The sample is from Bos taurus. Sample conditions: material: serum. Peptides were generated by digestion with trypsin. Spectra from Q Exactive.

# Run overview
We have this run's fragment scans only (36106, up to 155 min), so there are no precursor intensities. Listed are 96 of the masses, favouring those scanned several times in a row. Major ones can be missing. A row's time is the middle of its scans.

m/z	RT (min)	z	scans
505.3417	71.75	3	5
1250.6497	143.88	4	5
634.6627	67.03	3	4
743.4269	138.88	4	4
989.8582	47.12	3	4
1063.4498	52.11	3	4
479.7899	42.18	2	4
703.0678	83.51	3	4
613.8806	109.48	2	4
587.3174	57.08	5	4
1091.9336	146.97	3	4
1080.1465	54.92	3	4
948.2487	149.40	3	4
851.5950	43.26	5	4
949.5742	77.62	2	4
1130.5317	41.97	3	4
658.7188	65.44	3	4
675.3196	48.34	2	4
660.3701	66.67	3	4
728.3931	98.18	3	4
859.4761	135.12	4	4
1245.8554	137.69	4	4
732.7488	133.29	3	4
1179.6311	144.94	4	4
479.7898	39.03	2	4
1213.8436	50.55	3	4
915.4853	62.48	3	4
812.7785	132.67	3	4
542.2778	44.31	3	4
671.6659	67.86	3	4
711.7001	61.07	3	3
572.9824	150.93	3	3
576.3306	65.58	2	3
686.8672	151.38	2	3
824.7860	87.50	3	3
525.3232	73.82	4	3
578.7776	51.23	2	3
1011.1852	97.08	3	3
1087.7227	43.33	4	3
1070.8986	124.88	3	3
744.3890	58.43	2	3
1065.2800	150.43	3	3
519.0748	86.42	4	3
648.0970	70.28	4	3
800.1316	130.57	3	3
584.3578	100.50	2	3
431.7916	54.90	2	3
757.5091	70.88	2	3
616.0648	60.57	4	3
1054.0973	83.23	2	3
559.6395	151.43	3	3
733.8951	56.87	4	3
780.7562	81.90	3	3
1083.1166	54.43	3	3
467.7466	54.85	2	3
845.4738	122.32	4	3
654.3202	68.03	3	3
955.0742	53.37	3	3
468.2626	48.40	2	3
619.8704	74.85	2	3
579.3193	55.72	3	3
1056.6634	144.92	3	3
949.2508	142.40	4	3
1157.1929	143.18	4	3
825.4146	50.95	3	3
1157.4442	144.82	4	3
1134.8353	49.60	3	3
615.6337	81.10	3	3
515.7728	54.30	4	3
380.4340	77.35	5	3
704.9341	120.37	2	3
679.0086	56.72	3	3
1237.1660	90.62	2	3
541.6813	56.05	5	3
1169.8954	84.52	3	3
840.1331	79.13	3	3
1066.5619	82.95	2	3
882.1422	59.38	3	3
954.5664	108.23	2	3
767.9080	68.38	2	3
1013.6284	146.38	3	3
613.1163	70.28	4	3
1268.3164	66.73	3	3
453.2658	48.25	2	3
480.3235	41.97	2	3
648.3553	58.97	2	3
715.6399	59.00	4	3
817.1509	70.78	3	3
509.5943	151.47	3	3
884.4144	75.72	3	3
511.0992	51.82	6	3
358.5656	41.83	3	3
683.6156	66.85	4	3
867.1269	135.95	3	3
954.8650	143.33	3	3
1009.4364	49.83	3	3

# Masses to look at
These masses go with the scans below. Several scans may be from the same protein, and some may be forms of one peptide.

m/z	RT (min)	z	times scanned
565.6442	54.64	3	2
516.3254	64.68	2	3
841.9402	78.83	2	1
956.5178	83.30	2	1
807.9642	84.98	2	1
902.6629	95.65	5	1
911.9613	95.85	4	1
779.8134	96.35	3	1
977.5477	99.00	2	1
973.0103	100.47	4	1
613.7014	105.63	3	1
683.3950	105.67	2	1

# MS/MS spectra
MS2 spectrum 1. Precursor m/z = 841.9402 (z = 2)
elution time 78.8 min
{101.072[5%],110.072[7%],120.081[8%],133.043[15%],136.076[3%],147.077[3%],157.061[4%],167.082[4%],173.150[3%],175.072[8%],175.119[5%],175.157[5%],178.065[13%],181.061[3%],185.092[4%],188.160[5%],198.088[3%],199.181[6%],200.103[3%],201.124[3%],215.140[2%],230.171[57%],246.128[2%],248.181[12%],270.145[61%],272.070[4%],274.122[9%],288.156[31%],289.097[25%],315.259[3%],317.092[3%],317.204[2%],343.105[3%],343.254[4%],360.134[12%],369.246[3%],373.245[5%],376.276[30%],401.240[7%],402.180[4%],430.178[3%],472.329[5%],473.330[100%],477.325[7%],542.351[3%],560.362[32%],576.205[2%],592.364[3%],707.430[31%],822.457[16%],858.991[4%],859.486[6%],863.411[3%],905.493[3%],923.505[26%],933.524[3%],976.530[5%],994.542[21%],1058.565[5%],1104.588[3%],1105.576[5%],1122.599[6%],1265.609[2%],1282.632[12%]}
Candidate sequences:
1. SSLIC[+57.0215]QATDFSPK[+229.1629], 99%
From: Ig mu chain C region (A0A3Q1M032)
Assigned peaks: {"y1": 376.276, "y2": 473.330, "y3": 560.362, "y4": 707.430, "y5": 822.457, "y6": 923.505, "y7": 994.542, "y8": 1122.599, "y9": 1282.632, "b2": 175.072, "b3": 288.156, "b4": 401.240, "y3-H2O": 542.351, "y6-H2O": 905.493, "y7-H2O": 976.530, "y8-H2O": 1104.588, "y8-NH3": 1105.576, "y9-NH3": 1265.609, "b2-H2O": 157.061, "b3-H2O": 270.145, "a2": 147.077, "a4": 373.245, "int SP-H2O": 167.082, "int SP": 185.092, "int QA": 200.103, "int SL": 201.124, "int IC[+57.0215]-CO": 246.128, "int IC[+57.0215]": 274.122, "int C[+57.0215]Q": 289.097, "int C[+57.0215]QA": 360.134, "int IC[+57.0215]Q": 402.180, "immonium Q": 101.072, "immonium F": 120.081, "immonium C(cam)": 133.043, "whole tag": 230.171}

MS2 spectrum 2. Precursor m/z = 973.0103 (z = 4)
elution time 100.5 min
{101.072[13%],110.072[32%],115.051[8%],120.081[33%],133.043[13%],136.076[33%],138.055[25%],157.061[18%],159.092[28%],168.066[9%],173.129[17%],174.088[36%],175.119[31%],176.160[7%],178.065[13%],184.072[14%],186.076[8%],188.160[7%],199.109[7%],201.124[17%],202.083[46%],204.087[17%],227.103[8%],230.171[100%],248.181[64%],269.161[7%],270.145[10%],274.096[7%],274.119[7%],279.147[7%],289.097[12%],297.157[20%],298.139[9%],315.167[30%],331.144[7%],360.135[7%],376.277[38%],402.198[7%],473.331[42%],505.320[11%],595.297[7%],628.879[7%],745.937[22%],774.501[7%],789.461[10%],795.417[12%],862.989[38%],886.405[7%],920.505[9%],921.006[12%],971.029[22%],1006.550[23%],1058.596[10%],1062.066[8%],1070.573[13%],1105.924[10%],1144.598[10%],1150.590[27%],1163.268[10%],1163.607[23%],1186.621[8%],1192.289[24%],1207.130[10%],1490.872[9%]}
Candidate sequences:
1. NSLSGDGNSK[+229.1629]SSLIC[+57.0215]QATDFSPK[+229.1629]QISLSWFR, 99%
From: Ig mu chain C region (A0A3Q1M032)
Assigned peaks: {"y1": 175.119, "y4": 595.297, "y6": 795.417, "y10": 1490.872, "y10 2+": 745.937, "y11 2+": 789.461, "y12 2+": 862.989, "y13 2+": 920.505, "y14 2+": 971.029, "y15 2+": 1006.550, "y16 2+": 1070.573, "y17 2+": 1150.590, "y18 2+": 1207.130, "y25 3+": 1105.924, "y27 3+": 1163.268, "y28 3+": 1192.289, "b2": 202.083, "b3": 315.167, "b4": 402.198, "y16-NH3 2+": 1062.066, "b2-H2O": 184.072, "b3-H2O": 297.157, "b3-NH3": 298.139, "a2": 174.088, "int SL-CO": 173.129, "int SL": 201.124, "int SW": 274.119, "int C[+57.0215]Q": 289.097, "int C[+57.0215]QA": 360.135, "immonium Q": 101.072, "immonium F": 120.081, "immonium C(cam)": 133.043, "immonium W": 159.092, "whole tag": 230.171, "y13 2+ 13C": 921.006, "y27 3+ 13C": 1163.607}

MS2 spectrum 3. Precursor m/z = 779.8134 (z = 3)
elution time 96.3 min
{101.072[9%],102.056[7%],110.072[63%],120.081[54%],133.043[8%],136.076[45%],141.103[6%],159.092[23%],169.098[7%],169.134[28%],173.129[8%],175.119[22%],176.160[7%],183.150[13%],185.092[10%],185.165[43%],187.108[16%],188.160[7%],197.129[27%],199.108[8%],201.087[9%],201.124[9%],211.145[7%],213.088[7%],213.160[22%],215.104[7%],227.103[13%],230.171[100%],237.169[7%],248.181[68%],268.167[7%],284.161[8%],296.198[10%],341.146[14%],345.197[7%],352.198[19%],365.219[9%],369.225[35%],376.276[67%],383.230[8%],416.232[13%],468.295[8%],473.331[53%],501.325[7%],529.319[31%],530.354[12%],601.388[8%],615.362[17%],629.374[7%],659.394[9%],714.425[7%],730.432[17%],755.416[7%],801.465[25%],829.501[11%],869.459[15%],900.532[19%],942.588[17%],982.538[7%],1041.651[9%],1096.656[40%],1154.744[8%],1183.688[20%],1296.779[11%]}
Candidate sequences:
1. VIATK[+229.1629]AEVLSPVVSVFVPPR, 99%
From: a variant or close relative of Ig mu chain C region (A0A3Q1M032)
Assigned peaks: {"y1": 175.119, "y3": 369.225, "y4": 468.295, "y5": 615.362, "y6": 714.425, "y7": 801.465, "y8": 900.532, "y10": 1096.656, "y11": 1183.688, "y12": 1296.779, "b2": 213.160, "b7": 942.588, "b8": 1041.651, "b9": 1154.744, "y3-NH3": 352.198, "a2": 185.165, "int SPV": 284.161, "int PVV": 296.198, "int SPVV": 383.230, "int ATK[+229.1629]": 530.354, "int ATK[+229.1629]A": 601.388, "int TK[+229.1629]AE": 659.394, "immonium E": 102.056, "immonium F": 120.081, "whole tag": 230.171}

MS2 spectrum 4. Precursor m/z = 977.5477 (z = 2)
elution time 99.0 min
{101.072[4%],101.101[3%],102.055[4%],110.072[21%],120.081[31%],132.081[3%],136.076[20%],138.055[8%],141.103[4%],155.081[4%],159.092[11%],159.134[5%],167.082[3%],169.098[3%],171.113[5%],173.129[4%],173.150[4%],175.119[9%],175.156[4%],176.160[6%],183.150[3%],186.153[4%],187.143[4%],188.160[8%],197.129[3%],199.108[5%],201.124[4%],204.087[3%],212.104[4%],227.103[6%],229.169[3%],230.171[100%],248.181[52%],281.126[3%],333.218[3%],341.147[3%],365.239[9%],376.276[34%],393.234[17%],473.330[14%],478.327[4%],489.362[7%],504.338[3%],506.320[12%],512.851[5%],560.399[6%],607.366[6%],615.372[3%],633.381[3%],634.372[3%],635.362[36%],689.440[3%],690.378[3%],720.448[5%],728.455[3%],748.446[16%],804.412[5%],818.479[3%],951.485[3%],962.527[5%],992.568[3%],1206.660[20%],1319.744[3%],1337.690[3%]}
Candidate sequences:
1. [+229.1629]-YIELPFGSEEALK[+229.1629], 99%
From: Cathepsin S (CTSS, P25326)
Assigned peaks: {"y1": 376.276, "y2": 489.362, "y3": 560.399, "y4": 689.440, "y5": 818.479, "y9": 1206.660, "y10": 1319.744, "b1": 393.234, "b2": 506.320, "b3": 635.362, "b4": 748.446, "b6": 992.568, "a1": 365.239, "a2": 478.327, "a3": 607.366, "a4": 720.448, "immonium E": 102.055, "immonium F": 120.081, "immonium Y": 136.076, "whole tag": 230.171}

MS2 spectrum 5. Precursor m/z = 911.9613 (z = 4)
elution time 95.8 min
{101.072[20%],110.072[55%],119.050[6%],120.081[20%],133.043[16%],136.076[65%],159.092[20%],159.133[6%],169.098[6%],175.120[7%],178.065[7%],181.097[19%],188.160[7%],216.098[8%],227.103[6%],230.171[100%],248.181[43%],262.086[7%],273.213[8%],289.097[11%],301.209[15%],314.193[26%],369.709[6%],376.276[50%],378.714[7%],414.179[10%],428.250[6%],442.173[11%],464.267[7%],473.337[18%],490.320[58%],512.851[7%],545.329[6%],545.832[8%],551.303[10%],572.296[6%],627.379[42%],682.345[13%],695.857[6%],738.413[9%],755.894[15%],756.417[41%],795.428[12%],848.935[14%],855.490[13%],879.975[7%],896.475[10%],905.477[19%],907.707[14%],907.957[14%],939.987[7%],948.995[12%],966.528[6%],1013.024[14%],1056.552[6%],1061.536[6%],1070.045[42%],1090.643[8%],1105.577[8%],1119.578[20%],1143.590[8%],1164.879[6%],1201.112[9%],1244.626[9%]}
Candidate sequences:
1. [+229.1629]-AYSMLTITERDWLSQNVYTC[+57.0215]QVEHNK[+229.1629], 99%
From: Ig mu chain C region (A0A3Q1M032)
Assigned peaks: {"y1": 376.276, "y2": 490.320, "y3": 627.379, "y3 2+": 314.193, "y4": 756.417, "y4 2+": 378.714, "y5": 855.490, "y5 2+": 428.250, "y7": 1143.590, "y7 2+": 572.296, "y8": 1244.626, "b1": 301.209, "b2": 464.267, "b3": 551.303, "b4": 682.345, "b5": 795.428, "b6": 896.475, "b11 2+": 755.894, "b12 2+": 848.935, "b13 2+": 905.477, "b14 2+": 948.995, "b15 2+": 1013.024, "b16 2+": 1070.045, "b17 2+": 1119.578, "b18 2+": 1201.112, "y4-H2O": 738.413, "y4-H2O 2+": 369.709, "y6-NH3": 966.528, "b14-H2O 2+": 939.987, "b16-NH3 2+": 1061.536, "a1": 273.213, "prec-NH3 4+": 907.707, "int SQ": 216.098, "int TC[+57.0215]": 262.086, "int C[+57.0215]Q": 289.097, "immonium Q": 101.072, "immonium H": 110.072, "immonium C(cam)": 133.043, "immonium Y": 136.076, "immonium W": 159.092, "whole tag": 230.171, "prec-NH3 4+ 13C": 907.957}

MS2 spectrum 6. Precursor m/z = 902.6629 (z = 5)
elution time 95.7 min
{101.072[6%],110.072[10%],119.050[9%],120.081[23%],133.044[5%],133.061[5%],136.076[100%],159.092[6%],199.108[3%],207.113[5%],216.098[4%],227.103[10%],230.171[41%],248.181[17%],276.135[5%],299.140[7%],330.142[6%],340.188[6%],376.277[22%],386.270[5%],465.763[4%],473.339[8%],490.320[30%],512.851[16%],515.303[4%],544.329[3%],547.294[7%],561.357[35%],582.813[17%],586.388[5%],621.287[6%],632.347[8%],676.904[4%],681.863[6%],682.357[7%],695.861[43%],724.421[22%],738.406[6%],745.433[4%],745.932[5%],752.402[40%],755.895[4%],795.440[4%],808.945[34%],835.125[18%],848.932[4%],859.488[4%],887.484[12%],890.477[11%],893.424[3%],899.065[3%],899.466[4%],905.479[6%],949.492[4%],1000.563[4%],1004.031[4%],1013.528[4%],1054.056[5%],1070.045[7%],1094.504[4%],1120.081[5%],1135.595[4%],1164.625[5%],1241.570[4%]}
Candidate sequences:
1. [+229.1629]-AYSMLTITERDWLSQNVYTC[+57.0215]QVEHNK[+229.1629]ETFQK[+229.1629] as its M+2 isotope, 40%
2. [+229.1629]-AYSMLTITERDWLSQ[+0.9840]NVYTC[+57.0215]QVEHNK[+229.1629]ETFQK[+229.1629] as its M+1 isotope, 25%
3. [+229.1629]-AYSMLTITERDWLSQN[+0.9840]VYTC[+57.0215]QVEHNK[+229.1629]ETFQK[+229.1629] as its M+1 isotope, 20%
4. [+229.1629]-AYSMLTITERDWLSQNVYTC[+57.0215]Q[+0.9840]VEHNK[+229.1629]ETFQK[+229.1629] as its M+1 isotope, 5%
Either deamidation, or the instrument picked a heavier isotope.
From: Ig mu chain C region (A0A3Q1M032)
Assigned peaks (first sequence): {"y1": 376.277, "y7 2+": 676.904, "y8 2+": 745.433, "y10 2+": 859.488, "y13 2+": 1054.056, "y14 2+": 1135.595, "b5": 795.440, "b11 2+": 755.895, "b12 2+": 848.932, "b13 2+": 905.479, "b16 2+": 1070.045, "b15-H2O 2+": 1004.031, "int SQN": 330.142, "immonium Q": 101.072, "immonium H": 110.072, "immonium F": 120.081, "immonium C(cam)": 133.044, "immonium Y": 136.076, "immonium W": 159.092, "whole tag": 230.171, "y8 2+ 13C": 745.932}

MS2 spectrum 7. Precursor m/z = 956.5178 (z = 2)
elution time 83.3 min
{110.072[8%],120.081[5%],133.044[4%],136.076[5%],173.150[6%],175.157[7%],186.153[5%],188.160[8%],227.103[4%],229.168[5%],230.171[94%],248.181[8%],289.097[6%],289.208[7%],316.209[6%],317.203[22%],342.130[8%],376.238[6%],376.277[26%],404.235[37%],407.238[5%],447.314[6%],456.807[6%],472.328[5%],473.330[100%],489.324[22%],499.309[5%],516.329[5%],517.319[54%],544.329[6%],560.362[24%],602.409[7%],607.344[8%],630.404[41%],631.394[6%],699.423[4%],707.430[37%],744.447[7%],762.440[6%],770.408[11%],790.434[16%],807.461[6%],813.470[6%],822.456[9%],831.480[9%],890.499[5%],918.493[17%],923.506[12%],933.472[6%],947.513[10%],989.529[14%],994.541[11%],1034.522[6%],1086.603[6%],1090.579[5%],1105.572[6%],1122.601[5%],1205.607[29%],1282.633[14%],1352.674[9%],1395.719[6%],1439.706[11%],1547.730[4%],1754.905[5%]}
Relative to scan 1, this peptide measures about 229.16 Da heavier. The peaks in common include that scan's y2, y3, y4, y5, y6, y7, y8 and y9. Shifted by that mass: that scan's b2 to 404.235, b3 to 517.319, b4 to 630.404.
Candidate sequences:
1. [+229.1629]-SSLIC[+57.0215]QATDFSPK[+229.1629], 99%
From: Ig mu chain C region (A0A3Q1M032)
Assigned peaks: {"y1": 376.277, "y2": 473.330, "y3": 560.362, "y4": 707.430, "y5": 822.456, "y6": 923.506, "y7": 994.541, "y8": 1122.601, "y9": 1282.633, "y10": 1395.719, "b1": 317.203, "b2": 404.235, "b3": 517.319, "b4": 630.404, "b5": 790.434, "b6": 918.493, "b7": 989.529, "b8": 1090.579, "b9": 1205.607, "b10": 1352.674, "b11": 1439.706, "y8-NH3": 1105.572, "b3-H2O": 499.309, "a1": 289.208, "a2": 376.238, "a3": 489.324, "a4": 602.409, "a5": 762.440, "a6": 890.499, "prec-H2O 2+": 947.513, "int C[+57.0215]Q": 289.097, "immonium F": 120.081, "immonium C(cam)": 133.044, "whole tag": 230.171}

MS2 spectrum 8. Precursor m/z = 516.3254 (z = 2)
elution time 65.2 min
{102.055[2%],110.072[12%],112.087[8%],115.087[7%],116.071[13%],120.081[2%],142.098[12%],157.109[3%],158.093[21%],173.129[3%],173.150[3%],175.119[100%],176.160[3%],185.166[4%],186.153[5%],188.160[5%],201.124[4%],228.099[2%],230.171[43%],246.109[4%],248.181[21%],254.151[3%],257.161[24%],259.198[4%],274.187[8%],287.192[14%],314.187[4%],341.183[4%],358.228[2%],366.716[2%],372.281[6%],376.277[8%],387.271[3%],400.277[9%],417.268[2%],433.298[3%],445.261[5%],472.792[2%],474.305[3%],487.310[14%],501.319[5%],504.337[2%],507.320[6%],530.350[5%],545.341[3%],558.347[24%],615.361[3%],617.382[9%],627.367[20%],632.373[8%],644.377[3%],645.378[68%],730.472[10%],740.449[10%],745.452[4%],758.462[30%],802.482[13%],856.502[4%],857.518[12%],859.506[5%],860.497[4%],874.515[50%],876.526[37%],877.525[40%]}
Candidate sequences:
1. [+229.1629]-QLSSLVR, 30%
2. [+229.1629]-QISSLVR, 30%
These differ only by I and L, which have the same mass.
From: Rab GTPase-activating protein 1 (RABGAP1, F1N746), if the peptide is right
Assigned peaks (first sequence): {"y1": 175.119, "y2": 274.187, "y3": 387.271, "y4": 474.305, "b1": 358.228, "b3": 558.347, "b4": 645.378, "b5": 758.462, "y1-H2O": 157.109, "y1-NH3": 158.093, "y2-NH3": 257.161, "b4-H2O": 627.367, "b5-H2O": 740.449, "a3": 530.350, "a4": 617.382, "a5": 730.472, "prec-H2O 2+": 507.320, "int LS-CO": 173.129, "int LS": 201.124, "immonium R-NH3": 112.087, "whole tag": 230.171}

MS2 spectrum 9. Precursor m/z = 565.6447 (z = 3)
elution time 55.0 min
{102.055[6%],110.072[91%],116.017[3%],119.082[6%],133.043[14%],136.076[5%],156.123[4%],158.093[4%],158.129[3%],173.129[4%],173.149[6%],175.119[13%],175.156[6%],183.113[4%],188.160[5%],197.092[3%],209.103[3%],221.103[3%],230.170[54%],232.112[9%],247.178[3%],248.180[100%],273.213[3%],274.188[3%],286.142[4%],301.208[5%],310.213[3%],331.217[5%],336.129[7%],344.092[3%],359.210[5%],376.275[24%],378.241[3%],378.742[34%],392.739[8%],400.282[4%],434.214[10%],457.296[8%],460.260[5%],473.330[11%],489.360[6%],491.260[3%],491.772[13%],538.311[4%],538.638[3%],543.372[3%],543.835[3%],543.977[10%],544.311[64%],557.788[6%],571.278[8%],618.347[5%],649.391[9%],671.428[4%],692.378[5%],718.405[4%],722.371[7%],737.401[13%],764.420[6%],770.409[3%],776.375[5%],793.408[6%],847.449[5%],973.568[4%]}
Candidate sequences: no confident match

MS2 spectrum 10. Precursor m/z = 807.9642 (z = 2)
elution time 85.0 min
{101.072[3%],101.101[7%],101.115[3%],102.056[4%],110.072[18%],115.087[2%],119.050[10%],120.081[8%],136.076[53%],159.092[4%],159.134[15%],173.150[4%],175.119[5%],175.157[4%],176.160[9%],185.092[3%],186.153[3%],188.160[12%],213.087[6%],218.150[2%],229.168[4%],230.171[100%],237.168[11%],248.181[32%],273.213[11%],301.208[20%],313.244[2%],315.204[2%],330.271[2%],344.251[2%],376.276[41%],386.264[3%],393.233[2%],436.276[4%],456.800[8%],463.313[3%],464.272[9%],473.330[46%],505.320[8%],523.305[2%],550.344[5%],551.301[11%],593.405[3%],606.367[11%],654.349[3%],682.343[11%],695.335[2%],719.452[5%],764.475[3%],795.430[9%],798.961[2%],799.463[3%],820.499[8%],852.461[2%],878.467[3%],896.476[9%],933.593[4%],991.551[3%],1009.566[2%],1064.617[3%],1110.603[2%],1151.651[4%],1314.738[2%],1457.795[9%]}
Candidate sequences:
1. [+229.1629]-AYSMLTITEK[+229.1629], 99%
From: a variant or close relative of Ig mu chain C region (A0A3Q1M032)
Assigned peaks: {"y1": 376.276, "y2": 505.320, "y3": 606.367, "y4": 719.452, "y5": 820.499, "y6": 933.593, "y7": 1064.617, "y8": 1151.651, "b1": 301.208, "b2": 464.272, "b3": 551.301, "b4": 682.343, "b5": 795.430, "b6": 896.476, "b7": 1009.566, "b8": 1110.603, "b6-H2O": 878.467, "b7-H2O": 991.551, "a1": 273.213, "a2": 436.276, "a3": 523.305, "a4": 654.349, "prec-H2O 2+": 798.961, "immonium E": 102.056, "immonium Y": 136.076, "whole tag": 230.171, "prec-H2O 2+ 13C": 799.463}

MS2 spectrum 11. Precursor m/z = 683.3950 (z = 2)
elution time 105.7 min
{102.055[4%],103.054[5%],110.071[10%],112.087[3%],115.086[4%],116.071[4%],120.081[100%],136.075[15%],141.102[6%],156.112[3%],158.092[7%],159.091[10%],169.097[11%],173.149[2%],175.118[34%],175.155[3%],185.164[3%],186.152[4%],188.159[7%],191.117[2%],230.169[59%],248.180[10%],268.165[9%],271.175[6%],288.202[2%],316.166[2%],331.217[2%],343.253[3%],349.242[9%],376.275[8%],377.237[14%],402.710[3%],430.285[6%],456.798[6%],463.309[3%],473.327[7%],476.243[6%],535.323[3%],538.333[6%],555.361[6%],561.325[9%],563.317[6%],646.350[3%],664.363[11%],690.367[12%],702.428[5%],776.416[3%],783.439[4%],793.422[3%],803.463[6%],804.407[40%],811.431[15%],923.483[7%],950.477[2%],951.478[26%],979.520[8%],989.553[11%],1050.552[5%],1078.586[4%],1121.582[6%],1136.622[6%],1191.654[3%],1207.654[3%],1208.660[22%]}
Candidate sequences:
1. [+229.1629]-FWTFPAVLR, 90%
From: a variant or close relative of Ig mu chain C region (A0A3Q1M032)
Assigned peaks: {"y1": 175.118, "y2": 288.202, "y5": 555.361, "y6": 702.428, "y8": 989.553, "b1": 377.237, "b2": 563.317, "b3": 664.363, "b4": 811.431, "b6": 979.520, "b7": 1078.586, "y1-NH3": 158.092, "y2-NH3": 271.175, "y5-NH3": 538.333, "b3-H2O": 646.350, "b4-H2O": 793.422, "a1": 349.242, "a2": 535.323, "a4": 783.439, "int PA-CO": 141.102, "int PA": 169.097, "int PAV": 268.165, "int FPA": 316.166, "immonium R-NH3": 112.087, "immonium F": 120.081, "immonium W": 159.091, "whole tag": 230.169}

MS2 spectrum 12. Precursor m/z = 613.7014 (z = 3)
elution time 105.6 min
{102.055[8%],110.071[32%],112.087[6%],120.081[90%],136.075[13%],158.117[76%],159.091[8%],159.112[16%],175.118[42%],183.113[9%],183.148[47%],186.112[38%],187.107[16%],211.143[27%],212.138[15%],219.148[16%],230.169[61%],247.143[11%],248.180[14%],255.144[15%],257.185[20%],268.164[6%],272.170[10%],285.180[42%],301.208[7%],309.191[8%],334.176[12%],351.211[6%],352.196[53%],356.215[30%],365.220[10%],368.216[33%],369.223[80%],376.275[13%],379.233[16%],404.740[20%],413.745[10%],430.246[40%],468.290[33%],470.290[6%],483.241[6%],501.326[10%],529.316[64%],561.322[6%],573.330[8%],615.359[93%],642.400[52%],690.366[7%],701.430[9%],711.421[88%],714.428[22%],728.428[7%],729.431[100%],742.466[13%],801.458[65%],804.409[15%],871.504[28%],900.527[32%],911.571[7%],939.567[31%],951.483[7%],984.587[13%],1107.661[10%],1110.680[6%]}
Candidate sequences:
1. [+229.1629]-AEVLSPIVSVFVPPR, 99%
From: a variant or close relative of Ig mu chain C region (A0A3Q1M032)
Assigned peaks: {"y1": 175.118, "y2": 272.170, "y3": 369.223, "y4": 468.290, "y5": 615.359, "y6": 714.428, "y7": 801.458, "y8": 900.527, "b1": 301.208, "b2": 430.246, "b3": 529.316, "b4": 642.400, "b5": 729.431, "b7": 939.567, "y2-NH3": 255.144, "y3-H2O": 351.211, "y3-NH3": 352.196, "b5-H2O": 711.421, "b9-H2O": 1107.661, "a3": 501.326, "a7": 911.571, "int VS-CO": 159.112, "int PI-CO": 183.148, "int VS": 187.107, "int PI": 211.143, "int VF-CO": 219.148, "int VF": 247.143, "int SVF": 334.176, "immonium E": 102.055, "immonium R-NH3": 112.087, "immonium F": 120.081, "whole tag": 230.169}

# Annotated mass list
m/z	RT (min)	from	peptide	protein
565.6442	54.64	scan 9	unknown	-
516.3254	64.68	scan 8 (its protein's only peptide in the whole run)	[+229.1629]-QLSSLVR (only a guess)	RABGAP1, if the peptide is right (rests on one peptide)
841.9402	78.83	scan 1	SSLIC[+57.0215]QATDFSPK[+229.1629]	Ig mu chain C region (A0A3Q1M032)
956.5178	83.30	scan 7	[+229.1629]-SSLIC[+57.0215]QATDFSPK[+229.1629]	Ig mu chain C region (A0A3Q1M032)
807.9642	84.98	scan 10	[+229.1629]-AYSMLTITEK[+229.1629]	a variant or close relative of Ig mu chain C region (A0A3Q1M032)
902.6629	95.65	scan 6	[+229.1629]-AYSMLTITERDWLSQNVYTC[+57.0215]QVEHNK[+229.1629]ETFQK[+229.1629] as its M+2 isotope (uncertain)	Ig mu chain C region (A0A3Q1M032)
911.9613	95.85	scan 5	[+229.1629]-AYSMLTITERDWLSQNVYTC[+57.0215]QVEHNK[+229.1629]	Ig mu chain C region (A0A3Q1M032)
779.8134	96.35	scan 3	VIATK[+229.1629]AEVLSPVVSVFVPPR	a variant or close relative of Ig mu chain C region (A0A3Q1M032)
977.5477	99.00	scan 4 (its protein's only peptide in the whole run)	[+229.1629]-YIELPFGSEEALK[+229.1629]	CTSS (rests on one peptide)
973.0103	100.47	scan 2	NSLSGDGNSK[+229.1629]SSLIC[+57.0215]QATDFSPK[+229.1629]QISLSWFR	Ig mu chain C region (A0A3Q1M032)
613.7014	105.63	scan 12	[+229.1629]-AEVLSPIVSVFVPPR	a variant or close relative of Ig mu chain C region (A0A3Q1M032)
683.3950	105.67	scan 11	[+229.1629]-FWTFPAVLR	a variant or close relative of Ig mu chain C region (A0A3Q1M032)

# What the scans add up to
- Scans 1, 2, 3, 5, 6, 7, 10, 11 and 12: 8 peptides of Ig mu chain C region (A0A3Q1M032) or of its close relatives.